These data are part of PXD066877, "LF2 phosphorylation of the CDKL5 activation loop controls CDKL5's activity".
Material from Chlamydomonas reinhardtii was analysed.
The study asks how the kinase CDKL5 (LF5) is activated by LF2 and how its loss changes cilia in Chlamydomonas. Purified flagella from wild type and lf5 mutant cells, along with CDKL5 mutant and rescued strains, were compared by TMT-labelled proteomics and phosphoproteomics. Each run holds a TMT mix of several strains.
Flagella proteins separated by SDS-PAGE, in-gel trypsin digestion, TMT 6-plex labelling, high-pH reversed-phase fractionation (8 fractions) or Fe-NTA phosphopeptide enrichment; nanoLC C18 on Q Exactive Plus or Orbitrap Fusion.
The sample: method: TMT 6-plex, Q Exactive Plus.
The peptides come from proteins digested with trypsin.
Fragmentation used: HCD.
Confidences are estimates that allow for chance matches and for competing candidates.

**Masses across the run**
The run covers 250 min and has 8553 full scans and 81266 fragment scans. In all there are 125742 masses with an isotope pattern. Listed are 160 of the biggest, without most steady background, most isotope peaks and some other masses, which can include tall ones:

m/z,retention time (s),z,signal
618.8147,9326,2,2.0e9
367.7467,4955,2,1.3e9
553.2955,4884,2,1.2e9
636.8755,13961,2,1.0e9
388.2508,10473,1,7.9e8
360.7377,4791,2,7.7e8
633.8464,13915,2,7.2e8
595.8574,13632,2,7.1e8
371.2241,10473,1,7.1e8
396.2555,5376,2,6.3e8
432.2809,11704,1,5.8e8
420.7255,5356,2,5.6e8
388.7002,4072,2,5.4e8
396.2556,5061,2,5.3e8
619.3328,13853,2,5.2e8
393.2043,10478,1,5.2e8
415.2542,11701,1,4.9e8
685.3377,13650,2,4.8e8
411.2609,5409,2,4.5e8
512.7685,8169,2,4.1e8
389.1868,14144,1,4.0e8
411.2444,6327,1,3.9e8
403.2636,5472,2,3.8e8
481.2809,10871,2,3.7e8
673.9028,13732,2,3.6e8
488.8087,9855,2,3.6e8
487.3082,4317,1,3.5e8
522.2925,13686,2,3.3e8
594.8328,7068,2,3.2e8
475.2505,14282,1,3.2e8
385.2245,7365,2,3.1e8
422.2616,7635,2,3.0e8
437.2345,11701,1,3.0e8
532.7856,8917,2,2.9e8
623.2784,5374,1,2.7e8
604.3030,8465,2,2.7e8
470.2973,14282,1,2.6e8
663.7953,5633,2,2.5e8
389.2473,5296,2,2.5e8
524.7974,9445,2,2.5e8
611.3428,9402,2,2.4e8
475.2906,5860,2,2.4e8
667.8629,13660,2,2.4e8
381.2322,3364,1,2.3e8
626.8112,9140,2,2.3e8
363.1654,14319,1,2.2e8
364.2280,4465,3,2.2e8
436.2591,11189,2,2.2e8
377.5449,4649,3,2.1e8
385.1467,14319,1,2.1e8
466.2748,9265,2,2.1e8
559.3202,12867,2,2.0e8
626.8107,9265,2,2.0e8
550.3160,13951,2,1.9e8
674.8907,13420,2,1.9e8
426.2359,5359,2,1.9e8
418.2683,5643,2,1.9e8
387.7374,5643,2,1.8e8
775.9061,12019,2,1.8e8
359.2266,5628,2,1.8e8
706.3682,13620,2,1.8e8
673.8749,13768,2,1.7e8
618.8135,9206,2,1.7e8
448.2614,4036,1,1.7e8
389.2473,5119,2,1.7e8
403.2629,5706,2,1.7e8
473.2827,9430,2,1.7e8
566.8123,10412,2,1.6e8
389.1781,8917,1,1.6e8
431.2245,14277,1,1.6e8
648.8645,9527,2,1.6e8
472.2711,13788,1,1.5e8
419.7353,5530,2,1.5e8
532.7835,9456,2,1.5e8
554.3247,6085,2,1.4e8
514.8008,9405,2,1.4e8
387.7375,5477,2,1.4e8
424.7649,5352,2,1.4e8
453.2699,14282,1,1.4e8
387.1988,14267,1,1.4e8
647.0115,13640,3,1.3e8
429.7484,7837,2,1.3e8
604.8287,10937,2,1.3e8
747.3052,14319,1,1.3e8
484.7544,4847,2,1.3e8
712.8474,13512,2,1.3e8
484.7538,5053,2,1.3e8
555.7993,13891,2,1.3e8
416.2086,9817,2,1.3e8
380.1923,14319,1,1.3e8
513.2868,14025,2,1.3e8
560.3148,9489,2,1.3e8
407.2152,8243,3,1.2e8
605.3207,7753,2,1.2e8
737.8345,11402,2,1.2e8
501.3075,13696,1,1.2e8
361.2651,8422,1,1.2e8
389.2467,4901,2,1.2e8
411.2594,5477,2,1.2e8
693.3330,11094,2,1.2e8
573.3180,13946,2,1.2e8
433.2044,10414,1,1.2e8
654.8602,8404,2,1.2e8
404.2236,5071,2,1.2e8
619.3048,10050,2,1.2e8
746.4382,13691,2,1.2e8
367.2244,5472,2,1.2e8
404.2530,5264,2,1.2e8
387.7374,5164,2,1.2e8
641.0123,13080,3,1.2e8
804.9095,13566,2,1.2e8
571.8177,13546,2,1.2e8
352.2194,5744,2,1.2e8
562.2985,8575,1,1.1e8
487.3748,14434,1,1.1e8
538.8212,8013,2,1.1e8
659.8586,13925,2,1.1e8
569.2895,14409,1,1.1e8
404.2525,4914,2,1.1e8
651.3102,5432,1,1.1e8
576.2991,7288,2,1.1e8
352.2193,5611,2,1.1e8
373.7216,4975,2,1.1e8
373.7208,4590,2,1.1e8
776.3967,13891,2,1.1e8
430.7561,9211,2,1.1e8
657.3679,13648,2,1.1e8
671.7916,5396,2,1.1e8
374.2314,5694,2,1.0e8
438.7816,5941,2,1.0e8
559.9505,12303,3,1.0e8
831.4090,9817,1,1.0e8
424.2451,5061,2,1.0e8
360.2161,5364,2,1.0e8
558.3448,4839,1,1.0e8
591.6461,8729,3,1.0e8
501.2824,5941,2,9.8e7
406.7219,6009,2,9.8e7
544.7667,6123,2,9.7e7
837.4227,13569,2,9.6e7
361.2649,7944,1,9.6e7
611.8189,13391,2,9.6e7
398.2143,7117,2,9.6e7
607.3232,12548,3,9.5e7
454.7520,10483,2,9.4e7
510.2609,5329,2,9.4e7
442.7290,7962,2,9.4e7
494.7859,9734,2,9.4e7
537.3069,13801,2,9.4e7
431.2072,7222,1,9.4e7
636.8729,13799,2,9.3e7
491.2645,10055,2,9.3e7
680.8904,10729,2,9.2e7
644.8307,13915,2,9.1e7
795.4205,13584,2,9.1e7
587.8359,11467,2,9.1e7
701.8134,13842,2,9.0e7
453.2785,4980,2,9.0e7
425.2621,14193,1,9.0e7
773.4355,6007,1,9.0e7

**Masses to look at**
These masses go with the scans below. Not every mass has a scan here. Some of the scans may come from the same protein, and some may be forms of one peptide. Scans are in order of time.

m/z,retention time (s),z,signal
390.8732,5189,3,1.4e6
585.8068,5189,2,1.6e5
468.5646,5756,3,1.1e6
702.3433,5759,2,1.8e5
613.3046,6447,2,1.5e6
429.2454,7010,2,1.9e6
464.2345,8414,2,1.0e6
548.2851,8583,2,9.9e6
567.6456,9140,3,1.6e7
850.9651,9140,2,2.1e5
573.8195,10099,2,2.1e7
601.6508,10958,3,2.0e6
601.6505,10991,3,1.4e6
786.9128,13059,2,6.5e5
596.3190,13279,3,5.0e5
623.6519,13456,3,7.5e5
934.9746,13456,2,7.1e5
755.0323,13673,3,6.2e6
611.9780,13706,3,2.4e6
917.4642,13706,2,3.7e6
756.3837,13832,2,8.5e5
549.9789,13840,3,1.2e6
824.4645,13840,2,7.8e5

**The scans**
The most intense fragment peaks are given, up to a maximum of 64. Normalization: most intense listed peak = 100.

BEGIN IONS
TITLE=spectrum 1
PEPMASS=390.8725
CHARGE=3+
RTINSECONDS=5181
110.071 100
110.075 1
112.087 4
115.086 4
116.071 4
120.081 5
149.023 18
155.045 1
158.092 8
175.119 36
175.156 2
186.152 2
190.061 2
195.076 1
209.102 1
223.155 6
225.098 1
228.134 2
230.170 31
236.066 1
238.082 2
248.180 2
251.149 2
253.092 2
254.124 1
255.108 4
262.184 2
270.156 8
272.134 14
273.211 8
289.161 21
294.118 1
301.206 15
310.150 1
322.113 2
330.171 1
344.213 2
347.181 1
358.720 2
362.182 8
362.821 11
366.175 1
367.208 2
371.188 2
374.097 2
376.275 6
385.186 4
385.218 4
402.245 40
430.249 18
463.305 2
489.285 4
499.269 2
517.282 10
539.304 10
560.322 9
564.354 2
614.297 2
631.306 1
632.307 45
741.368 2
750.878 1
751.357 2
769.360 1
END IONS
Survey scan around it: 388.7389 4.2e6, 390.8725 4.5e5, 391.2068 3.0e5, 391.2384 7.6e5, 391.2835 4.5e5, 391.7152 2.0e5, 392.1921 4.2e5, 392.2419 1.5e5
Top hit: [+229.1629]-AESDHLNR (0.99)
From: Coiled-coil flagellar protein (MBO2, Q8S4W6)
Marked peaks: 110.071 = imm. H, 632.307 = b4, 402.245 = y3, 175.119 = y1, 230.170 = intact tag, 289.161 = y2, 430.249 = b2, 301.206 = b1, 272.134 = y2-NH3, 539.304 = y4, 517.282 = b3, 270.156 = y4++, 362.182 = y6-H2O++, 158.092 = y1-NH3, 273.211 = a1, 223.155 = int HL-CO, 112.087 = imm. R-NH3, 385.218 = y3-NH3, 385.186 = b5++, 489.285 = a3, 371.188 = y6++, 499.269 = b3-H2O, 251.149 = int HL, 253.092 = int DH, 614.297 = b4-H2O, 751.357 = b5-H2O, 741.368 = y6, 228.134 = int LN, 769.360 = b5, 366.175 = int DHL, 225.098 = int DH-CO

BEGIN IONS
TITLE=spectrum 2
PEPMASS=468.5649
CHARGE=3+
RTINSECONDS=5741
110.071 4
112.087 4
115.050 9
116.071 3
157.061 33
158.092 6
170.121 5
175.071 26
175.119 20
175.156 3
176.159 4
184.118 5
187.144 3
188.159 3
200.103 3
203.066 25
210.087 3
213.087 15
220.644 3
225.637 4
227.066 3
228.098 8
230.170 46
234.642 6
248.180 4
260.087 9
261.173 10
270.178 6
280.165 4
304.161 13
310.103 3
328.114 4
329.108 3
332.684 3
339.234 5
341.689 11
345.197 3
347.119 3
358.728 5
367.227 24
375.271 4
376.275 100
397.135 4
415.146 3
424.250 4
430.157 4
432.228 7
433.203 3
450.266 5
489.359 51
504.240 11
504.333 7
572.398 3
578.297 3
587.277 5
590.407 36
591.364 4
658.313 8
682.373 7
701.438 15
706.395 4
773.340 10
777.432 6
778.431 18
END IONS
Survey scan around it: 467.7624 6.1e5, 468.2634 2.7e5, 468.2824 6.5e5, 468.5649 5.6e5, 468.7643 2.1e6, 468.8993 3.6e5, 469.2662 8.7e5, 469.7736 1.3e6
Top hit: [+229.1629]-HTVDAM[+15.9949]AEER (0.90)
From: Coiled-coil flagellar protein (MBO2, Q8S4W6)
Marked peaks: 230.170 = intact tag, 367.227 = b1, 175.119 = y1, 304.161 = y2, 341.689 = b4++, 504.240 = y4, 773.340 = y7-CH4SO, 658.313 = y6-CH4SO, 682.373 = b4, 158.092 = y1-NH3, 234.642 = b2++, 587.277 = y5-CH4SO, 184.118 = b1++, 450.266 = b2-H2O, 339.234 = a1, 110.071 = imm. H, 225.637 = b2-H2O++, 112.087 = imm. R-NH3, 332.684 = b4-H2O++, 433.203 = y3

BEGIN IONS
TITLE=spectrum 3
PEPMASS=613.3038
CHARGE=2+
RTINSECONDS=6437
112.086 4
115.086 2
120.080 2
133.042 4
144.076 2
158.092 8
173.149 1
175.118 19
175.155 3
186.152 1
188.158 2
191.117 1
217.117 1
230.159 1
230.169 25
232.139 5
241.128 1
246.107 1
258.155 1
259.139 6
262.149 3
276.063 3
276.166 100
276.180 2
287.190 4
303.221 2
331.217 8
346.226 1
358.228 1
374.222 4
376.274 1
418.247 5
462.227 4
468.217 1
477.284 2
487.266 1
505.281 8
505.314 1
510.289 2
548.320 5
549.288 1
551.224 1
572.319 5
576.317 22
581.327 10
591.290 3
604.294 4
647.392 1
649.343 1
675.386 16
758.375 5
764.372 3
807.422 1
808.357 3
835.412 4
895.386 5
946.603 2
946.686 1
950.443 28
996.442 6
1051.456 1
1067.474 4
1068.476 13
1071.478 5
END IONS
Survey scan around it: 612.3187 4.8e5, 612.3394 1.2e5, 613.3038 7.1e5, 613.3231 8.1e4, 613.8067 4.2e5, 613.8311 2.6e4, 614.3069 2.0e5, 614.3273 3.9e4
Top hit: [+229.1629]-TSSAVC[+57.0215]DTR (0.99)
From: Cyclic nucleotide-binding domain-containing protein (CHLRE_06g278650v5, A0A2K3DPH1)
Marked peaks: 276.166 = y2, 950.443 = b7, 230.169 = intact tag, 576.317 = b4, 175.118 = y1, 675.386 = b5, 331.217 = b1, 158.092 = y1-NH3, 505.281 = b3, 259.139 = y2-NH3, 418.247 = b2, 548.320 = a4, 895.386 = y8, 835.412 = b6, 604.294 = prec-H2O++, 112.086 = imm. R-NH3, 133.042 = imm. C(cam), 276.063 = int C[+57.0215]D, 808.357 = y7, 303.221 = a1, 477.284 = a3, 807.422 = a6, 487.266 = b3-H2O, 246.107 = int SSA, 647.392 = a5, 551.224 = y4, 258.155 = y2-H2O

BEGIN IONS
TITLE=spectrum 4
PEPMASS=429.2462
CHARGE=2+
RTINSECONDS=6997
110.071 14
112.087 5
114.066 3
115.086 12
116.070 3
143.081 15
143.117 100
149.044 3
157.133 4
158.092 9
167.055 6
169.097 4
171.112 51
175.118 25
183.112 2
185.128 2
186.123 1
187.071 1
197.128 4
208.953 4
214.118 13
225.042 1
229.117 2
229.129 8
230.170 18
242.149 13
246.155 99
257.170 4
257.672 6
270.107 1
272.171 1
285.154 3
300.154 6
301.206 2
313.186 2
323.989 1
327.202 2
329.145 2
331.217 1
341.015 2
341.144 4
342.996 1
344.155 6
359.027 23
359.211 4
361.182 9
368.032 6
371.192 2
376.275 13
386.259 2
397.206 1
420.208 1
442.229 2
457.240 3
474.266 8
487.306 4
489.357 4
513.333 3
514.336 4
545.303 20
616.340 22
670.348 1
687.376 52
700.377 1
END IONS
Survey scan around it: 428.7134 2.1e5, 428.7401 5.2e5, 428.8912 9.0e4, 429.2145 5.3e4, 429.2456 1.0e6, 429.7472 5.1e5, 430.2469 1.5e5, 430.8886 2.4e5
Top hit: AVAAALDAR (0.99)
From: Coiled-coil flagellar protein (MBO2, Q8S4W6)
Marked peaks: 143.117 = a2, 246.155 = y2, 687.376 = y7, 171.112 = b2, 175.118 = y1, 616.340 = y6, 545.303 = y5, 143.081 = int AA, 242.149 = b3, 214.118 = int AAA, 115.086 = int AA-CO, 158.092 = y1-NH3, 361.182 = y3, 229.129 = y2-NH3, 474.266 = y4, 344.155 = y3-NH3, 300.154 = int ALD, 112.087 = imm. R-NH3, 157.133 = int AL-CO, 457.240 = y4-NH3, 229.117 = int LD, 185.128 = int AL, 371.192 = int AALD, 313.186 = b4, 327.202 = int AAAL, 670.348 = y7-NH3, 187.071 = int DA

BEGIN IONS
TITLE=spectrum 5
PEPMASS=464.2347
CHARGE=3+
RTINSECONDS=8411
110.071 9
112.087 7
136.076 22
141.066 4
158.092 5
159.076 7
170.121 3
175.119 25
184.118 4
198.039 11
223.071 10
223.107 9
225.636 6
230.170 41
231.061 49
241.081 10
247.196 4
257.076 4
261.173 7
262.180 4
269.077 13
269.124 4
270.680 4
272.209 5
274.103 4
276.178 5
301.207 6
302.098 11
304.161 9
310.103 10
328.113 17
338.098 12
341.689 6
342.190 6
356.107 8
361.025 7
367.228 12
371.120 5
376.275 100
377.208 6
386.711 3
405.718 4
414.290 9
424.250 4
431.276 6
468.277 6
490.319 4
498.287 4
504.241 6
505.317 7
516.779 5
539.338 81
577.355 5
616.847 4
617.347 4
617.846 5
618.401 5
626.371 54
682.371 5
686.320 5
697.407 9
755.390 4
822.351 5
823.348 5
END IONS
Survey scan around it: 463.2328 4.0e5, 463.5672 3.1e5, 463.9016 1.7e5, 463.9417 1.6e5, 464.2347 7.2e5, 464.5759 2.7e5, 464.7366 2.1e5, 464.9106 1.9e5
Top hit: [+229.1629]-HTVDAMAEER at M+3 (0.70)
From: Coiled-coil flagellar protein (MBO2, Q8S4W6), if the peptide is right
Marked peaks: 230.170 = intact tag, 175.119 = y1, 367.228 = b1, 110.071 = imm. H, 304.161 = y2, 112.087 = imm. R-NH3, 342.190 = b4++ isotope, 468.277 = b2, 504.241 = y4, 377.208 = b5++, 225.636 = b2-H2O++, 341.689 = b4++, 158.092 = y1-NH3, 682.371 = b4, 184.118 = b1++

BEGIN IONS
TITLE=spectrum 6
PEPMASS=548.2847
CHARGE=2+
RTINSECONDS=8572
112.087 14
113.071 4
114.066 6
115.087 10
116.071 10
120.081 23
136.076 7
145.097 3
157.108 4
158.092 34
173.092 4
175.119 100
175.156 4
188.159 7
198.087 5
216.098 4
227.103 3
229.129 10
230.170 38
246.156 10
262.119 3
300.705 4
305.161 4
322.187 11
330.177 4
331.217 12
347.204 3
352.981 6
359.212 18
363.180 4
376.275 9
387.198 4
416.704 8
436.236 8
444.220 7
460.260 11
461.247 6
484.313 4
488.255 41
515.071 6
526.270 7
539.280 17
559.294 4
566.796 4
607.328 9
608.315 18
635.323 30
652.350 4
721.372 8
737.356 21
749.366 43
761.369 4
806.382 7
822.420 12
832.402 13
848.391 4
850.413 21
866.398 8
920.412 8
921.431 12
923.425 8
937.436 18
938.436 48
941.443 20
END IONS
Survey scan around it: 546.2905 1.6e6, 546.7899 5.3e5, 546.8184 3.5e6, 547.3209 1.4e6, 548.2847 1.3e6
Top hit: [+229.1629]-EEFNTAR (0.99)
From: Uncharacterized protein (CHLRE_02g092800v5, A8I9F3)
Marked peaks: 175.119 = y1, 749.366 = b4, 488.255 = b2, 230.170 = intact tag, 158.092 = y1-NH3, 635.323 = b3, 120.081 = imm. F, 850.413 = b5, 737.356 = y6, 359.212 = b1, 608.315 = y5, 539.280 = prec-H2O++, 112.087 = imm. R-NH3, 832.402 = b5-H2O, 331.217 = a1, 822.420 = a5, 460.260 = a2, 229.129 = y2-NH3, 246.156 = y2, 607.328 = a3, 721.372 = a4, 444.220 = y4-NH3, 461.247 = y4, 198.087 = int NT-H2O, 173.092 = int TA, 330.177 = y3-NH3, 216.098 = int NT, 157.108 = y1-H2O, 347.204 = y3, 262.119 = int FN, 145.097 = int TA-CO

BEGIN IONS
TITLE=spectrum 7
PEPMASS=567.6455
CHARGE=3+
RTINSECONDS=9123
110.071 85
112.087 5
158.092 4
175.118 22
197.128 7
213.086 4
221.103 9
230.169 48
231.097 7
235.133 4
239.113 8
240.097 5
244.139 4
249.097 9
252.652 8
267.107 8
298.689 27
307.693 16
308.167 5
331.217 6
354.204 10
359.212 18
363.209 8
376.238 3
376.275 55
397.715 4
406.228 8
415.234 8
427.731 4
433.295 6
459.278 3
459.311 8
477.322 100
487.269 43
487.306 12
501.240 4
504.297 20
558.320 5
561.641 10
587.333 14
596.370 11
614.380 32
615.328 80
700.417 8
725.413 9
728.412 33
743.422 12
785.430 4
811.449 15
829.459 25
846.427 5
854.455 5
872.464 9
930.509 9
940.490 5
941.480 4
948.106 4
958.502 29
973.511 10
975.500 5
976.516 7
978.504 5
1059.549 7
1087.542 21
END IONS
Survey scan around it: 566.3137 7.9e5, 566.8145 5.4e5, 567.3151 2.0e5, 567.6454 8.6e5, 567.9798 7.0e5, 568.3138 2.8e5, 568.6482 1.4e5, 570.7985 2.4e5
Top hit: [+229.1629]-EQQLTEEHTK[+229.1629] (0.99)
From: Coiled-coil flagellar protein (MBO2, Q8S4W6)
Marked peaks: 477.322 = y2, 110.071 = imm. H, 615.328 = b3, 376.275 = y1, 230.169 = intact tag, 487.269 = b2, 728.412 = b4, 614.380 = y3, 958.502 = b6, 298.689 = y3-H2O++, 829.459 = b5, 1087.542 = b7, 359.212 = b1, 307.693 = y3++, 811.449 = b5-H2O, 587.333 = a3, 743.422 = y4, 596.370 = y3-H2O, 561.641 = prec-H2O+++, 973.511 = y6, 725.413 = y4-H2O, 249.097 = int EH-H2O, 872.464 = y5, 930.509 = a6, 221.103 = int HT-H2O, 363.209 = y4-H2O++, 239.113 = int HT, 267.107 = int EH, 459.311 = y2-H2O, 700.417 = a4, 1059.549 = a7, 231.097 = int TE, 331.217 = a1, 940.490 = b6-H2O, 854.455 = y5-H2O, 213.086 = int TE-H2O, 427.731 = y5-H2O++, 941.480 = b6-NH3, 459.278 = a2

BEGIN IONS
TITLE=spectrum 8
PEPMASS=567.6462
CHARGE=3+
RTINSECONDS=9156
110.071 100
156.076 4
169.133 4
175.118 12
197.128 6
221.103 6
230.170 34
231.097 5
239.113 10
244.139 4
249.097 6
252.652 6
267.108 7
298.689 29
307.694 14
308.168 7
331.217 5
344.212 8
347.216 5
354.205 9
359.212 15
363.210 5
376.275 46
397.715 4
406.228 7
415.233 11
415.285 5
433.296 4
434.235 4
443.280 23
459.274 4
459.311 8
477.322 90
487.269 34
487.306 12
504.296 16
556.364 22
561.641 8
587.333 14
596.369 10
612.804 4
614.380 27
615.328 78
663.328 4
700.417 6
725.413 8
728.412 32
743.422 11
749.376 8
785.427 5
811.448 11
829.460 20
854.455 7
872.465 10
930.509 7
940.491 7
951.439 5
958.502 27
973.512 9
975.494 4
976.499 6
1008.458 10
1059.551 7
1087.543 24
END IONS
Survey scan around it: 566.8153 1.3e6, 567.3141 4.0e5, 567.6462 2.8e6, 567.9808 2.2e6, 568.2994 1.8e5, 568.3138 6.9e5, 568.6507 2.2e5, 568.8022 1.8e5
Same precursor as scan 7. Shared peaks include that scan's b7, y1, y2, y3, y3++, y4, y5 and y6.
Top hit: [+229.1629]-EQQLTEEHTK[+229.1629] (0.99)
From: Coiled-coil flagellar protein (MBO2, Q8S4W6)
Marked peaks: 110.071 = imm. H, 477.322 = y2, 615.328 = b3, 376.275 = y1, 230.170 = intact tag, 487.269 = b2, 728.412 = b4, 298.689 = y3-H2O++, 614.380 = y3, 958.502 = b6, 1087.543 = b7, 829.460 = b5, 359.212 = b1, 307.694 = y3++, 587.333 = a3, 811.448 = b5-H2O, 743.422 = y4, 872.465 = y5, 596.369 = y3-H2O, 239.113 = int HT, 973.512 = y6, 561.641 = prec-H2O+++, 459.311 = y2-H2O, 725.413 = y4-H2O, 930.509 = a6, 267.108 = int EH, 1059.551 = a7, 940.491 = b6-H2O, 854.455 = y5-H2O, 700.417 = a4, 249.097 = int EH-H2O, 221.103 = int HT-H2O, 231.097 = int TE, 363.210 = y4-H2O++, 331.217 = a1, 459.274 = a2, 612.804 = b8++, 663.328 = b9++
Further peaks fit a co-eluting peptide: [+229.1629]-NVIHGSDSVESATR/3 at m/z 567.63, with 175.118 = y1, 434.235 = y4, 443.280 = b2, 556.364 = b3, 749.376 = y7, 951.439 = y9, 1008.458 = y10

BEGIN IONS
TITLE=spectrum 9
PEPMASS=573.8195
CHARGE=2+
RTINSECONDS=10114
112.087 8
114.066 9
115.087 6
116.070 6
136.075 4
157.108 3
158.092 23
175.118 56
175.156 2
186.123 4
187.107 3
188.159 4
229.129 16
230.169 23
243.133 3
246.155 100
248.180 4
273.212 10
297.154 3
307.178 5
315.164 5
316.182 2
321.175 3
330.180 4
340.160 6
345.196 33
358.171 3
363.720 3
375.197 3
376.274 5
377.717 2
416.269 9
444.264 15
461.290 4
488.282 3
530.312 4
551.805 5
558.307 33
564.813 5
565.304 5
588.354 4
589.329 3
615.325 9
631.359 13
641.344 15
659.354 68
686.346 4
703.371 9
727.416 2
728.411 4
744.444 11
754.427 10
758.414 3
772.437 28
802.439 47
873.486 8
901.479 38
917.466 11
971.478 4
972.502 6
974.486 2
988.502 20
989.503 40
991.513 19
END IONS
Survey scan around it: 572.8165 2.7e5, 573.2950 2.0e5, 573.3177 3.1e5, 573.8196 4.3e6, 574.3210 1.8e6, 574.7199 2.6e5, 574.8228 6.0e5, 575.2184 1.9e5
Top hit: [+229.1629]-DVNTLEAR (0.99)
From: Coiled-coil flagellar protein (MBO2, Q8S4W6)
Marked peaks: 246.155 = y2, 659.354 = b4, 175.118 = y1, 802.439 = y7, 901.479 = b6, 345.196 = b1, 558.307 = b3, 772.437 = b5, 158.092 = y1-NH3, 230.169 = intact tag, 229.129 = y2-NH3, 641.344 = b4-H2O, 444.264 = b2, 631.359 = a4, 744.444 = a5, 754.427 = b5-H2O, 416.269 = a2, 703.371 = y6, 873.486 = a6, 112.087 = imm. R-NH3, 564.813 = prec-H2O++, 565.304 = prec-NH3++, 315.164 = int VNT, 686.346 = y6-NH3, 530.312 = a3, 589.329 = y5, 243.133 = int LE, 358.171 = y3-NH3, 157.108 = y1-H2O, 488.282 = y4, 297.154 = int VNT-H2O, 375.197 = y3

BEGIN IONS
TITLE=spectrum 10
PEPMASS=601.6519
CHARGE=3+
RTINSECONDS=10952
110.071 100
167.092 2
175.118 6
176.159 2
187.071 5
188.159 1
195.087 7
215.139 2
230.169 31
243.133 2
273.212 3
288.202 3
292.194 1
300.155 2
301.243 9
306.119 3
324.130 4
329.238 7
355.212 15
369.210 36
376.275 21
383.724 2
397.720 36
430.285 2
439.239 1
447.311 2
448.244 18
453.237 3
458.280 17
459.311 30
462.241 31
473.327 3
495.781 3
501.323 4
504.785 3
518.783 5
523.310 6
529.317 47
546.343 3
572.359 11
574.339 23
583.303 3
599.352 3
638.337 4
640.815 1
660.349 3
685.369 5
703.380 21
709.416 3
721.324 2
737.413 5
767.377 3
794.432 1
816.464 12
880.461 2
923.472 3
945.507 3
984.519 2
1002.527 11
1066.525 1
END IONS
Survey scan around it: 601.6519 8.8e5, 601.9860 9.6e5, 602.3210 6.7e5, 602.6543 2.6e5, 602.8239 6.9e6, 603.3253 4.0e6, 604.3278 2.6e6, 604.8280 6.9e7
Top hit: [+229.1629]-VEAAHGELEDM[+15.9949]K[+229.1629] (0.99)
From: Coiled-coil flagellar protein (MBO2, Q8S4W6)
Marked peaks: 110.071 = imm. H, 529.317 = b3, 397.720 = b6++, 369.210 = b5++, 230.169 = intact tag, 462.241 = b7++, 459.311 = y2-CH4SO, 574.339 = y3-CH4SO, 376.275 = y1, 703.380 = y4-CH4SO, 458.280 = b2, 816.464 = y5-CH4SO, 1002.527 = y7-CH4SO, 301.243 = a1, 329.238 = b1, 195.087 = int HG, 523.310 = y2, 187.071 = int GE, 737.413 = b5, 518.783 = b8++, 501.323 = a3, 324.130 = int HGE, 638.337 = y3, 709.416 = a5, 923.472 = b7, 306.119 = int HGE-H2O, 767.377 = y4, 453.237 = b7-H2O++, 945.507 = y6-CH4SO, 583.303 = b9++, 215.139 = int EL-CO, 243.133 = int EL, 300.155 = int GEL, 430.285 = a2, 880.461 = y5, 167.092 = int HG-CO, 640.815 = b10++, 794.432 = b6, 1066.525 = y7

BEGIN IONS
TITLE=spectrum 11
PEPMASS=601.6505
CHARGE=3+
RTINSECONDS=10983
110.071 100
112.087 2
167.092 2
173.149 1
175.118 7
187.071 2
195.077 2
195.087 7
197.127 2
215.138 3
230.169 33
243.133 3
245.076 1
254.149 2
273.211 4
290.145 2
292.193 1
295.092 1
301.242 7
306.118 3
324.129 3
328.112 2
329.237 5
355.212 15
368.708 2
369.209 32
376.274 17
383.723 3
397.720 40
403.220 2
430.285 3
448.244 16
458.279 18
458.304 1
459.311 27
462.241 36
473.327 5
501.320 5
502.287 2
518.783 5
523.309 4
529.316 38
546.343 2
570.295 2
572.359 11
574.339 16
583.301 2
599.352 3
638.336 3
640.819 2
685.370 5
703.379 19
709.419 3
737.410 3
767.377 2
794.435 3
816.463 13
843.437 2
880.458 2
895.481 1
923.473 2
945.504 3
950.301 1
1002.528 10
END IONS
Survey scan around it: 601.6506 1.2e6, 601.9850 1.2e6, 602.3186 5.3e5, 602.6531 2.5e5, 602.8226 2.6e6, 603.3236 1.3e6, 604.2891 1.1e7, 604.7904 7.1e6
The same precursor as scan 10. Recurring here: scan 10's b8++, b9++, b10++, y1, y2, y3, y4 and y5.
Top hit: [+229.1629]-VEAAHGELEDM[+15.9949]K[+229.1629] (0.99)
From: Coiled-coil flagellar protein (MBO2, Q8S4W6)
Marked peaks: 110.071 = imm. H, 397.720 = b6++, 529.316 = b3, 462.241 = b7++, 230.169 = intact tag, 369.209 = b5++, 459.311 = y2-CH4SO, 703.379 = y4-CH4SO, 458.279 = b2, 376.274 = y1, 574.339 = y3-CH4SO, 816.463 = y5-CH4SO, 1002.528 = y7-CH4SO, 195.087 = int HG, 301.242 = a1, 329.237 = b1, 518.783 = b8++, 501.320 = a3, 523.309 = y2, 737.410 = b5, 324.129 = int HGE, 709.419 = a5, 638.336 = y3, 945.504 = y6-CH4SO, 794.435 = b6, 306.118 = int HGE-H2O, 243.133 = int EL, 430.285 = a2, 215.138 = int EL-CO, 923.473 = b7, 767.377 = y4, 583.301 = b9++, 640.819 = b10++, 187.071 = int GE, 880.458 = y5, 167.092 = int HG-CO, 245.076 = int ED, 895.481 = a7

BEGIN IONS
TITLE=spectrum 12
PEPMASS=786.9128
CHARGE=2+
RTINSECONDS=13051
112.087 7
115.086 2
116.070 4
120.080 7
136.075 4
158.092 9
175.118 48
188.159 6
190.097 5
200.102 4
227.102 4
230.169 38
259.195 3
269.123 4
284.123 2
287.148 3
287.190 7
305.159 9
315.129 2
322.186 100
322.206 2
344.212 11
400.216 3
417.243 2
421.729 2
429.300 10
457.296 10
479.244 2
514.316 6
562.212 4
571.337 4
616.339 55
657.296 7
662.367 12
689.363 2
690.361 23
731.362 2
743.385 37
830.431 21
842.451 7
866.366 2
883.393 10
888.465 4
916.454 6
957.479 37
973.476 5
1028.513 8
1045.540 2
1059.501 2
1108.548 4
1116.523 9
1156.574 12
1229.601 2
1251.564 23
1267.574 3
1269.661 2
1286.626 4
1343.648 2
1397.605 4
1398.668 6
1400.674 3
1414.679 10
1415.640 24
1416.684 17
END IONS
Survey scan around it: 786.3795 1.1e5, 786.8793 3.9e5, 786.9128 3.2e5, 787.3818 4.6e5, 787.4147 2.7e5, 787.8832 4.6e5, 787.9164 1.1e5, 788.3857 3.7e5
Top hit: [+229.1629]-GGLGGGDVDAQLER (0.99)
From: non-specific serine/threonine protein kinase (CHLRE_13g567550v5, A0A2K3CZH9)
Marked peaks: 616.339 = y5, 175.118 = y1, 230.169 = intact tag, 743.385 = b7, 957.479 = b9, 830.431 = y7, 1156.574 = b11, 344.212 = b2, 429.300 = a3, 457.296 = b3, 158.092 = y1-NH3, 1116.523 = y11, 1028.513 = b10, 842.451 = b8, 287.190 = b1, 112.087 = imm. R-NH3, 514.316 = b4, 571.337 = b5, 200.102 = int AQ, 1286.626 = y13, 400.216 = y3-NH3, 259.195 = a1, 1229.601 = y12, 731.362 = y6, 1269.661 = b12, 417.243 = y3, 1059.501 = y10, 315.129 = int DAQ

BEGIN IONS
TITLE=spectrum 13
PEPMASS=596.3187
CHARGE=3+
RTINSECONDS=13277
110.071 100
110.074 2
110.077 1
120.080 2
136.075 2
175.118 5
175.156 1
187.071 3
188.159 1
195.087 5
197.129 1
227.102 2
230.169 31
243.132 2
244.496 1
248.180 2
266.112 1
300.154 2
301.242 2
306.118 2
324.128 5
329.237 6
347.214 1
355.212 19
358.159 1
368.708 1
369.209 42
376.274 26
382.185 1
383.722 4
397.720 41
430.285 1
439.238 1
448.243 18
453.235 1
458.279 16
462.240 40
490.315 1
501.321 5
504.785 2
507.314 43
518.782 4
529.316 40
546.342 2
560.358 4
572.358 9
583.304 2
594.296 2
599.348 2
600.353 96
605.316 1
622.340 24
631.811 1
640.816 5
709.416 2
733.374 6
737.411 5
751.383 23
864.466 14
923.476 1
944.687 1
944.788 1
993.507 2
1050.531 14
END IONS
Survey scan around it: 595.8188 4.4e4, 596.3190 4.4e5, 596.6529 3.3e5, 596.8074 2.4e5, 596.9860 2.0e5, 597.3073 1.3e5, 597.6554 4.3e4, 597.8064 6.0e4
Relative to scan 11, this peptide measures about 16.00 Da lighter. Shared peaks include scan 11's b5++, b6++, b7, b7++, b8++, b9++, b10++ and y1. Moved by the same mass: scan 11's y2 to 507.314, y3 to 622.340, y4 to 751.383, y5 to 864.466.
Top hit: [+229.1629]-VEAAHGELEDMK[+229.1629] (0.99)
From: Coiled-coil flagellar protein (MBO2, Q8S4W6)
Marked peaks: 110.071 = imm. H, 600.353 = b4, 507.314 = y2, 369.209 = b5++, 397.720 = b6++, 462.240 = b7++, 529.316 = b3, 230.169 = intact tag, 376.274 = y1, 622.340 = y3, 751.383 = y4, 458.279 = b2, 864.466 = y5, 1050.531 = y7, 572.358 = a4, 733.374 = y4-H2O, 329.237 = b1, 640.816 = b10++, 195.087 = int HG, 737.411 = b5, 324.128 = int HGE, 501.321 = a3, 518.782 = b8++, 187.071 = int GE, 301.242 = a1, 993.507 = y6, 594.296 = y8++, 306.118 = int HGE-H2O, 709.416 = a5, 583.304 = b9++, 243.132 = int EL, 300.154 = int GEL, 358.159 = int LED, 453.235 = b7-H2O++, 631.811 = b10-H2O++, 923.476 = b7, 430.285 = a2, 605.316 = y3-NH3

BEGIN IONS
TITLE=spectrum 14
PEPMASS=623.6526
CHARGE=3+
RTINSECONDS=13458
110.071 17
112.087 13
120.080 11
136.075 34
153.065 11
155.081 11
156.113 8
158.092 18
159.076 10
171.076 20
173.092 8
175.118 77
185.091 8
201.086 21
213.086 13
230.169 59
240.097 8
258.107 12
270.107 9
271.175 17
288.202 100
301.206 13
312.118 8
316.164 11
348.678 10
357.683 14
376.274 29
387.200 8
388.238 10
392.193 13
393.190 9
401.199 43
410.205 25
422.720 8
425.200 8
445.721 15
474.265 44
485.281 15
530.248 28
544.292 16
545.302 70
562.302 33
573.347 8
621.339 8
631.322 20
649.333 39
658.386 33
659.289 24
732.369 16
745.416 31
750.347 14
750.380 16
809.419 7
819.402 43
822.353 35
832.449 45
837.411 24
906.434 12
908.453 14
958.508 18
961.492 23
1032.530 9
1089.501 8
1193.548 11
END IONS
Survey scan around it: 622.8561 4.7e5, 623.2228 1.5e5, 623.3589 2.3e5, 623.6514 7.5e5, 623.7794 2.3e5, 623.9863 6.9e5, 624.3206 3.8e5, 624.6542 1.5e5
Top hit: [+229.1629]-ASSSSTSAESSIAGELR (0.99)
From: Cyclic nucleotide-binding domain-containing protein (CHLRE_06g278650v5, A0A2K3DPH1)
Marked peaks: 288.202 = y2, 175.118 = y1, 545.302 = y5, 230.169 = intact tag, 832.449 = y8, 474.265 = y4, 819.402 = b7-H2O, 649.333 = b5, 562.302 = b4, 658.386 = y6, 745.416 = y7, 837.411 = b7, 961.492 = y9, 201.086 = int AE, 631.322 = b5-H2O, 158.092 = y1-NH3, 271.175 = y2-NH3, 732.369 = b6-H2O, 750.380 = b6, 544.292 = b4-H2O, 908.453 = b8, 301.206 = b1, 112.087 = imm. R-NH3, 258.107 = int AGE, 1193.548 = b11-H2O, 159.076 = int SA, 388.238 = b2, 1032.530 = y10, 621.339 = a5, 173.092 = int AE-CO, 240.097 = int AGE-H2O, 809.419 = a7

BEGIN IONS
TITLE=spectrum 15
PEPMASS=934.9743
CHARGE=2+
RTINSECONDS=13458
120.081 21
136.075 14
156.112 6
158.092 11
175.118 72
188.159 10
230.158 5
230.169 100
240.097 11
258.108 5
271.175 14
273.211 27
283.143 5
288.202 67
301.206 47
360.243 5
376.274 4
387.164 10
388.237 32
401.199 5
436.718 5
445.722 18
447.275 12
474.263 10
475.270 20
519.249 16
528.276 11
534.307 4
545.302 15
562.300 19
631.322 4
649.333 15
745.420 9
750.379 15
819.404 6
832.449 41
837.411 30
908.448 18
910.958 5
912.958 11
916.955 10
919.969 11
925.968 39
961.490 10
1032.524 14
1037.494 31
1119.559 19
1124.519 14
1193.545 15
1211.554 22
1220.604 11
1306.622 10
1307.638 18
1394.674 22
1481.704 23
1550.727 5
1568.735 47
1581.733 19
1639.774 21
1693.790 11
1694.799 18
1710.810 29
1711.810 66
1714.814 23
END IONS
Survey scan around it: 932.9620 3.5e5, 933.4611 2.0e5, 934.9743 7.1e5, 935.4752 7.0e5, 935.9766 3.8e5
Same neutral mass as scan 14, at another charge and at about the same time. The peaks in common include that scan's y1, y2, y4, y5, y7, y8, y9 and y10.
Top hit: [+229.1629]-ASSSSTSAESSIAGELR (0.99)
From: Cyclic nucleotide-binding domain-containing protein (CHLRE_06g278650v5, A0A2K3DPH1)
Marked peaks: 230.169 = intact tag, 175.118 = y1, 288.202 = y2, 301.206 = b1, 1568.735 = y16, 832.449 = y8, 925.968 = prec-H2O++, 388.237 = b2, 1037.494 = b9, 837.411 = b7, 273.211 = a1, 1481.704 = y15, 1211.554 = b11, 1394.674 = y14, 475.270 = b3, 1119.559 = y11, 1581.733 = b15, 562.300 = b4, 908.448 = b8, 1307.638 = y13, 750.379 = b6, 1193.545 = b11-H2O, 545.302 = y5, 649.333 = b5, 1124.519 = b10, 271.175 = y2-NH3, 1032.524 = y10, 447.275 = a3, 158.092 = y1-NH3, 528.276 = y5-NH3, 240.097 = int AGE-H2O, 1220.604 = y12, 1306.622 = b12-H2O, 961.490 = y9, 474.263 = y4, 745.420 = y7, 819.404 = b7-H2O, 258.108 = int AGE, 1550.727 = y16-H2O, 360.243 = a2, 534.307 = a4, 631.322 = b5-H2O

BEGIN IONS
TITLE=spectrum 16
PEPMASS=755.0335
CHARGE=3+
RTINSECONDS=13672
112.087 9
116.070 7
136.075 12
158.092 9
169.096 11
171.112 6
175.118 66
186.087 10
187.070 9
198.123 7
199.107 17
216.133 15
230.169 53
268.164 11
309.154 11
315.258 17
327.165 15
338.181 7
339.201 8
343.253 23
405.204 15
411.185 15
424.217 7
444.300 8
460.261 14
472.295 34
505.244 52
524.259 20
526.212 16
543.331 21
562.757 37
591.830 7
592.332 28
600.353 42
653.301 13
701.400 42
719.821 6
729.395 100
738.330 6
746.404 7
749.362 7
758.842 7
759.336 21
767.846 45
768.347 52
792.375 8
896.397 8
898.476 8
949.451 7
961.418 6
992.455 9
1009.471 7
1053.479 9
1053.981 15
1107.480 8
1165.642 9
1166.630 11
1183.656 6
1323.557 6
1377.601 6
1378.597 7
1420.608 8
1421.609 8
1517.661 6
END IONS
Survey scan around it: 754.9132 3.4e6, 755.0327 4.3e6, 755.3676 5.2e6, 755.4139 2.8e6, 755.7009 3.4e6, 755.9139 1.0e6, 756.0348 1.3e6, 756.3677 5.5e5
Top hit: [+229.1629]-LEAGEPPTDDAEREWYR (0.99)
From: Coiled-coil flagellar protein (MBO2, Q8S4W6)
Marked peaks: 729.395 = b5, 175.118 = y1, 230.169 = intact tag, 505.244 = y7++, 768.347 = y12++ isotope, 767.846 = y12++, 701.400 = a5, 600.353 = b4, 562.757 = y8++, 472.295 = b2, 343.253 = b1, 543.331 = b3, 759.336 = y12-NH3++, 524.259 = y3, 315.258 = a1, 199.107 = int PT, 526.212 = int PPTDD, 411.185 = int PPTD, 405.204 = y5++, 653.301 = y4, 136.075 = imm. Y, 187.070 = int GE, 158.092 = y1-NH3, 112.087 = imm. R-NH3, 992.455 = y7-NH3, 896.397 = y15++, 1420.608 = y11-NH3, 1421.609 = y11-NH3 isotope, 792.375 = y5-NH3, 444.300 = a2, 1107.480 = y8-NH3, 1009.471 = y7, 338.181 = y2, 758.842 = y12-H2O++, 1517.661 = y12-NH3, 1323.557 = y10-NH3, 171.112 = int PT-CO

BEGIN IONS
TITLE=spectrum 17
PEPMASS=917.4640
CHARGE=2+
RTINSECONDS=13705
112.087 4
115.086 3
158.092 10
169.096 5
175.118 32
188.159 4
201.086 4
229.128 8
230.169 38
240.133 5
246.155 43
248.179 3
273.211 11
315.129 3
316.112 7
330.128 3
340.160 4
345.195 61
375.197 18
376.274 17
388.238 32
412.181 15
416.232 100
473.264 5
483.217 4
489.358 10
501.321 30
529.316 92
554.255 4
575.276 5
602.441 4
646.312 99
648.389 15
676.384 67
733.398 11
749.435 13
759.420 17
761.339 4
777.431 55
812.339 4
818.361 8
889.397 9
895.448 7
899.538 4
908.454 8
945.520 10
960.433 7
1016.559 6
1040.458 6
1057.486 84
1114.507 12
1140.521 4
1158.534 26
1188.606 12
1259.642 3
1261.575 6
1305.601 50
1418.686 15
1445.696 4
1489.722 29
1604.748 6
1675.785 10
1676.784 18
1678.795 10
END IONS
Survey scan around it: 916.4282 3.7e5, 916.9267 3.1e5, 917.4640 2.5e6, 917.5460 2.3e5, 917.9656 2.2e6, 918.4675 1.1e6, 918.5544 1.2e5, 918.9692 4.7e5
Top hit: [+229.1629]-DAIFTPAAGDAAEEAR (0.99)
From: Globin (CHLRE_16g662750v5, A0A2K3CTN8)
Marked peaks: 416.232 = b2, 646.312 = y6, 529.316 = b3, 1057.486 = y11, 676.384 = b4, 345.195 = b1, 777.431 = b5, 1305.601 = y13, 246.155 = y2, 230.169 = intact tag, 388.238 = a2, 175.118 = y1, 501.321 = a3, 1489.722 = y15, 1158.534 = y12, 375.197 = y3, 759.420 = b5-H2O, 1418.686 = y14, 648.389 = a4, 412.181 = int PAAGD, 749.435 = a5, 1188.606 = b10, 945.520 = b7, 158.092 = y1-NH3, 889.397 = y9, 908.454 = prec-H2O++, 229.128 = y2-NH3, 818.361 = y8, 960.433 = y10, 1016.559 = b8, 1040.458 = y11-NH3, 169.096 = int PA, 575.276 = y5, 240.133 = int PAA, 1140.521 = y12-H2O, 112.087 = imm. R-NH3, 761.339 = y7, 483.217 = int PAAGDA, 201.086 = int AE, 330.128 = int AEE, 1259.642 = b11, 315.129 = int AAGD

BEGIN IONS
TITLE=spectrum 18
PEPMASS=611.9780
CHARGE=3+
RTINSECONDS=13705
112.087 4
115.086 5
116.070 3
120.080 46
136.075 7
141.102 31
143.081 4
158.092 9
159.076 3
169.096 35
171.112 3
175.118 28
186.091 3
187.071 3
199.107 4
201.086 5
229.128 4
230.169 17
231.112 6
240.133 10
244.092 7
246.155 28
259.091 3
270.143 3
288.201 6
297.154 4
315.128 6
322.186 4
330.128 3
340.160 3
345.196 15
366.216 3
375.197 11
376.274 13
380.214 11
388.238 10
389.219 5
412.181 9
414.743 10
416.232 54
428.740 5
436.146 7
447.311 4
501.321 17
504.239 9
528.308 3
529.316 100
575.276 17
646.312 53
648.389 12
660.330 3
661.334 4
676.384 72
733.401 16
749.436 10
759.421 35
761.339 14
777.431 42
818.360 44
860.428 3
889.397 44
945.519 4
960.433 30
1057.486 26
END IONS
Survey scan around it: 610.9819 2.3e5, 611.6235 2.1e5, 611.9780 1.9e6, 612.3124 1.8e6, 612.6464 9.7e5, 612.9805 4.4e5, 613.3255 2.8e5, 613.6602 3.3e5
The same neutral mass as scan 17, in a different charge state and at about the same time. Recurring here: scan 17's y3, y5, y6, y7, y8, y9, y10 and y11.
Top hit: [+229.1629]-DAIFTPAAGDAAEEAR (0.99)
From: Globin (CHLRE_16g662750v5, A0A2K3CTN8)
Marked peaks: 529.316 = b3, 676.384 = b4, 416.232 = b2, 646.312 = y6, 120.080 = imm. F, 889.397 = y9, 818.360 = y8, 777.431 = b5, 169.096 = int PA, 759.421 = b5-H2O, 141.102 = int PA-CO, 960.433 = y10, 175.118 = y1, 246.155 = y2, 1057.486 = y11, 575.276 = y5, 501.321 = a3, 230.169 = intact tag, 345.196 = b1, 761.339 = y7, 648.389 = a4, 375.197 = y3, 388.238 = a2, 749.436 = a5, 240.133 = int PAA, 412.181 = int PAAGD, 504.239 = y4, 158.092 = y1-NH3, 244.092 = int AGD, 315.128 = int AAGD, 115.086 = int AA-CO, 201.086 = int AE, 229.128 = y2-NH3, 199.107 = int TP, 143.081 = int AA, 945.519 = b7, 297.154 = int PAAG, 112.087 = imm. R-NH3, 330.128 = int AEE, 159.076 = int DA-CO, 270.143 = int TPA, 187.071 = int DA, 259.091 = int EE, 171.112 = int TP-CO

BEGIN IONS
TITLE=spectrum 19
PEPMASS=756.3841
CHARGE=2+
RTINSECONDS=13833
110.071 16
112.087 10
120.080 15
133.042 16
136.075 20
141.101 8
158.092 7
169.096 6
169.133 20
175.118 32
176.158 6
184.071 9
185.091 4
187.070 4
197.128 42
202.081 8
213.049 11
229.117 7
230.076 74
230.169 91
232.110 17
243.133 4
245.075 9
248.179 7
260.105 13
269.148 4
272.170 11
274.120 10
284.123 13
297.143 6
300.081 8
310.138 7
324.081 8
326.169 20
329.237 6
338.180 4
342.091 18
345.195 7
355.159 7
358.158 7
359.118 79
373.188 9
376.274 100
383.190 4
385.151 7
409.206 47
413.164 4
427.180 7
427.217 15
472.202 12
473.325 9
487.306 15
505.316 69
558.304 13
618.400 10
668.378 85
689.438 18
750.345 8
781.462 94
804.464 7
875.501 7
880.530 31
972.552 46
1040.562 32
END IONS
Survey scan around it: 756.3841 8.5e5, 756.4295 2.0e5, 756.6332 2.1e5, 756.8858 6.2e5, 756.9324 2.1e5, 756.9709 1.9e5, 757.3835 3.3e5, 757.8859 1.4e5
Top hit: NDELC[+57.0215]VLYEK[+229.1629] (0.99)
From: Coiled-coil flagellar protein (MBO2, Q8S4W6)
Marked peaks: 376.274 = y1, 781.462 = y4, 230.169 = intact tag, 668.378 = y3, 359.118 = b3, 230.076 = b2, 505.316 = y2, 1040.562 = y6, 880.530 = y5, 136.075 = imm. Y, 342.091 = b3-NH3, 232.110 = int C[+57.0215]V-CO, 133.042 = imm. C(cam), 487.306 = y2-H2O, 260.105 = int C[+57.0215]V, 472.202 = b4, 213.049 = b2-NH3, 274.120 = int LC[+57.0215], 373.188 = int LC[+57.0215]V, 245.075 = int DE, 202.081 = a2, 358.158 = int DEL, 243.133 = int EL

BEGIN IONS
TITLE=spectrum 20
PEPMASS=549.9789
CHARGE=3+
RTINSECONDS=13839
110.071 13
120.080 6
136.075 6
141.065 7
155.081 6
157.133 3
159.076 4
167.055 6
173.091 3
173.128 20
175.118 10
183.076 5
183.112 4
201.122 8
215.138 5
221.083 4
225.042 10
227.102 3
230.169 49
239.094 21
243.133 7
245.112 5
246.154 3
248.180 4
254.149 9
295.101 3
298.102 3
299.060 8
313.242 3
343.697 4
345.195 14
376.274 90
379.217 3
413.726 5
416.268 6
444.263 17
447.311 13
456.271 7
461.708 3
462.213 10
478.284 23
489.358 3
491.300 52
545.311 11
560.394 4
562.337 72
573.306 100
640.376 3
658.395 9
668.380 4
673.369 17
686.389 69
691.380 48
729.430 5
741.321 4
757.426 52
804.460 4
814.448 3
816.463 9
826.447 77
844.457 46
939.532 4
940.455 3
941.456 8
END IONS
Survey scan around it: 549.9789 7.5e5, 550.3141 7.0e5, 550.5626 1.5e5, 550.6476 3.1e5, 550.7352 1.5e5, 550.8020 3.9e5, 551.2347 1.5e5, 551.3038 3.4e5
Top hit: [+229.1629]-DVELASIEADK[+229.1629] (0.99)
From: Coiled-coil flagellar protein (MBO2, Q8S4W6)
Marked peaks: 573.306 = b3, 376.274 = y1, 826.447 = b6-H2O, 562.337 = y3, 686.389 = b4, 491.300 = y2, 757.426 = b5, 230.169 = intact tag, 691.380 = y4, 844.457 = b6, 173.128 = int SI-CO, 673.369 = y4-H2O, 444.263 = b2, 345.195 = b1, 545.311 = a3, 658.395 = a4, 816.463 = a6, 201.122 = int SI, 243.133 = int EL, 141.065 = int AS-H2O, 416.268 = a2, 215.138 = int EL-CO, 729.430 = a5, 668.380 = b4-H2O, 939.532 = b7-H2O, 804.460 = y5, 159.076 = int AS, 183.112 = int SI-H2O, 246.154 = y2++

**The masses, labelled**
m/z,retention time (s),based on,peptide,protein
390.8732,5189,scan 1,[+229.1629]-AESDHLNR,MBO2
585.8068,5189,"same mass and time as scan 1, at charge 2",[+229.1629]-AESDHLNR,MBO2
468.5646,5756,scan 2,[+229.1629]-HTVDAM[+15.9949]AEER,MBO2
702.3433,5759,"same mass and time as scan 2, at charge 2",[+229.1629]-HTVDAM[+15.9949]AEER,MBO2
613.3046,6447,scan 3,[+229.1629]-TSSAVC[+57.0215]DTR,Cyclic nucleotide-binding domain-containing protein (A0A2K3DPH1)
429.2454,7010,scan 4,AVAAALDAR,MBO2
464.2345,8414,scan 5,[+229.1629]-HTVDAMAEER at M+3 (uncertain),"MBO2, if the peptide is right"
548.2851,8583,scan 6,[+229.1629]-EEFNTAR,Uncharacterized protein (A8I9F3)
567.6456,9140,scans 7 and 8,[+229.1629]-EQQLTEEHTK[+229.1629],MBO2
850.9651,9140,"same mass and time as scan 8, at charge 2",[+229.1629]-EQQLTEEHTK[+229.1629],MBO2
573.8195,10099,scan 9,[+229.1629]-DVNTLEAR,MBO2
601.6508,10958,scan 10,[+229.1629]-VEAAHGELEDM[+15.9949]K[+229.1629],MBO2
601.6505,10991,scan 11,[+229.1629]-VEAAHGELEDM[+15.9949]K[+229.1629],MBO2
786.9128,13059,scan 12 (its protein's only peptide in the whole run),[+229.1629]-GGLGGGDVDAQLER,non-specific serine/threonine protein kinase (A0A2K3CZH9) (rests on one peptide)
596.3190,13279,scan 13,[+229.1629]-VEAAHGELEDMK[+229.1629],MBO2
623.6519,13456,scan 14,[+229.1629]-ASSSSTSAESSIAGELR,Cyclic nucleotide-binding domain-containing protein (A0A2K3DPH1)
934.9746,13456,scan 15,[+229.1629]-ASSSSTSAESSIAGELR,Cyclic nucleotide-binding domain-containing protein (A0A2K3DPH1)
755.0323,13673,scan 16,[+229.1629]-LEAGEPPTDDAEREWYR,MBO2
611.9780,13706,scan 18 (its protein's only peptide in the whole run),[+229.1629]-DAIFTPAAGDAAEEAR,Globin (A0A2K3CTN8) (rests on one peptide)
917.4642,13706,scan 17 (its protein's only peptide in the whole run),[+229.1629]-DAIFTPAAGDAAEEAR,Globin (A0A2K3CTN8) (rests on one peptide)
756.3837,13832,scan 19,NDELC[+57.0215]VLYEK[+229.1629],MBO2
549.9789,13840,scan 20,[+229.1629]-DVELASIEADK[+229.1629],MBO2
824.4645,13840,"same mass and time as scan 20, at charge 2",[+229.1629]-DVELASIEADK[+229.1629],MBO2

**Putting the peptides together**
- Scans 1, 2, 4, 7, 8, 9, 10, 11, 13, 16, 19 and 20: 9 peptides of Coiled-coil flagellar protein (MBO2, Q8S4W6). These scans cover residues 166-177, 250-259, 284-294, 315-322, 361-368, 618-627, 825-841, 847-856 and 858-866 of its 920 residues. Scan 5 may belong here too.
- Scans 3, 14 and 15: 2 peptides of Cyclic nucleotide-binding domain-containing protein (CHLRE_06g278650v5, A0A2K3DPH1). These scans cover residues 173-189 and 896-904 of its 988 residues.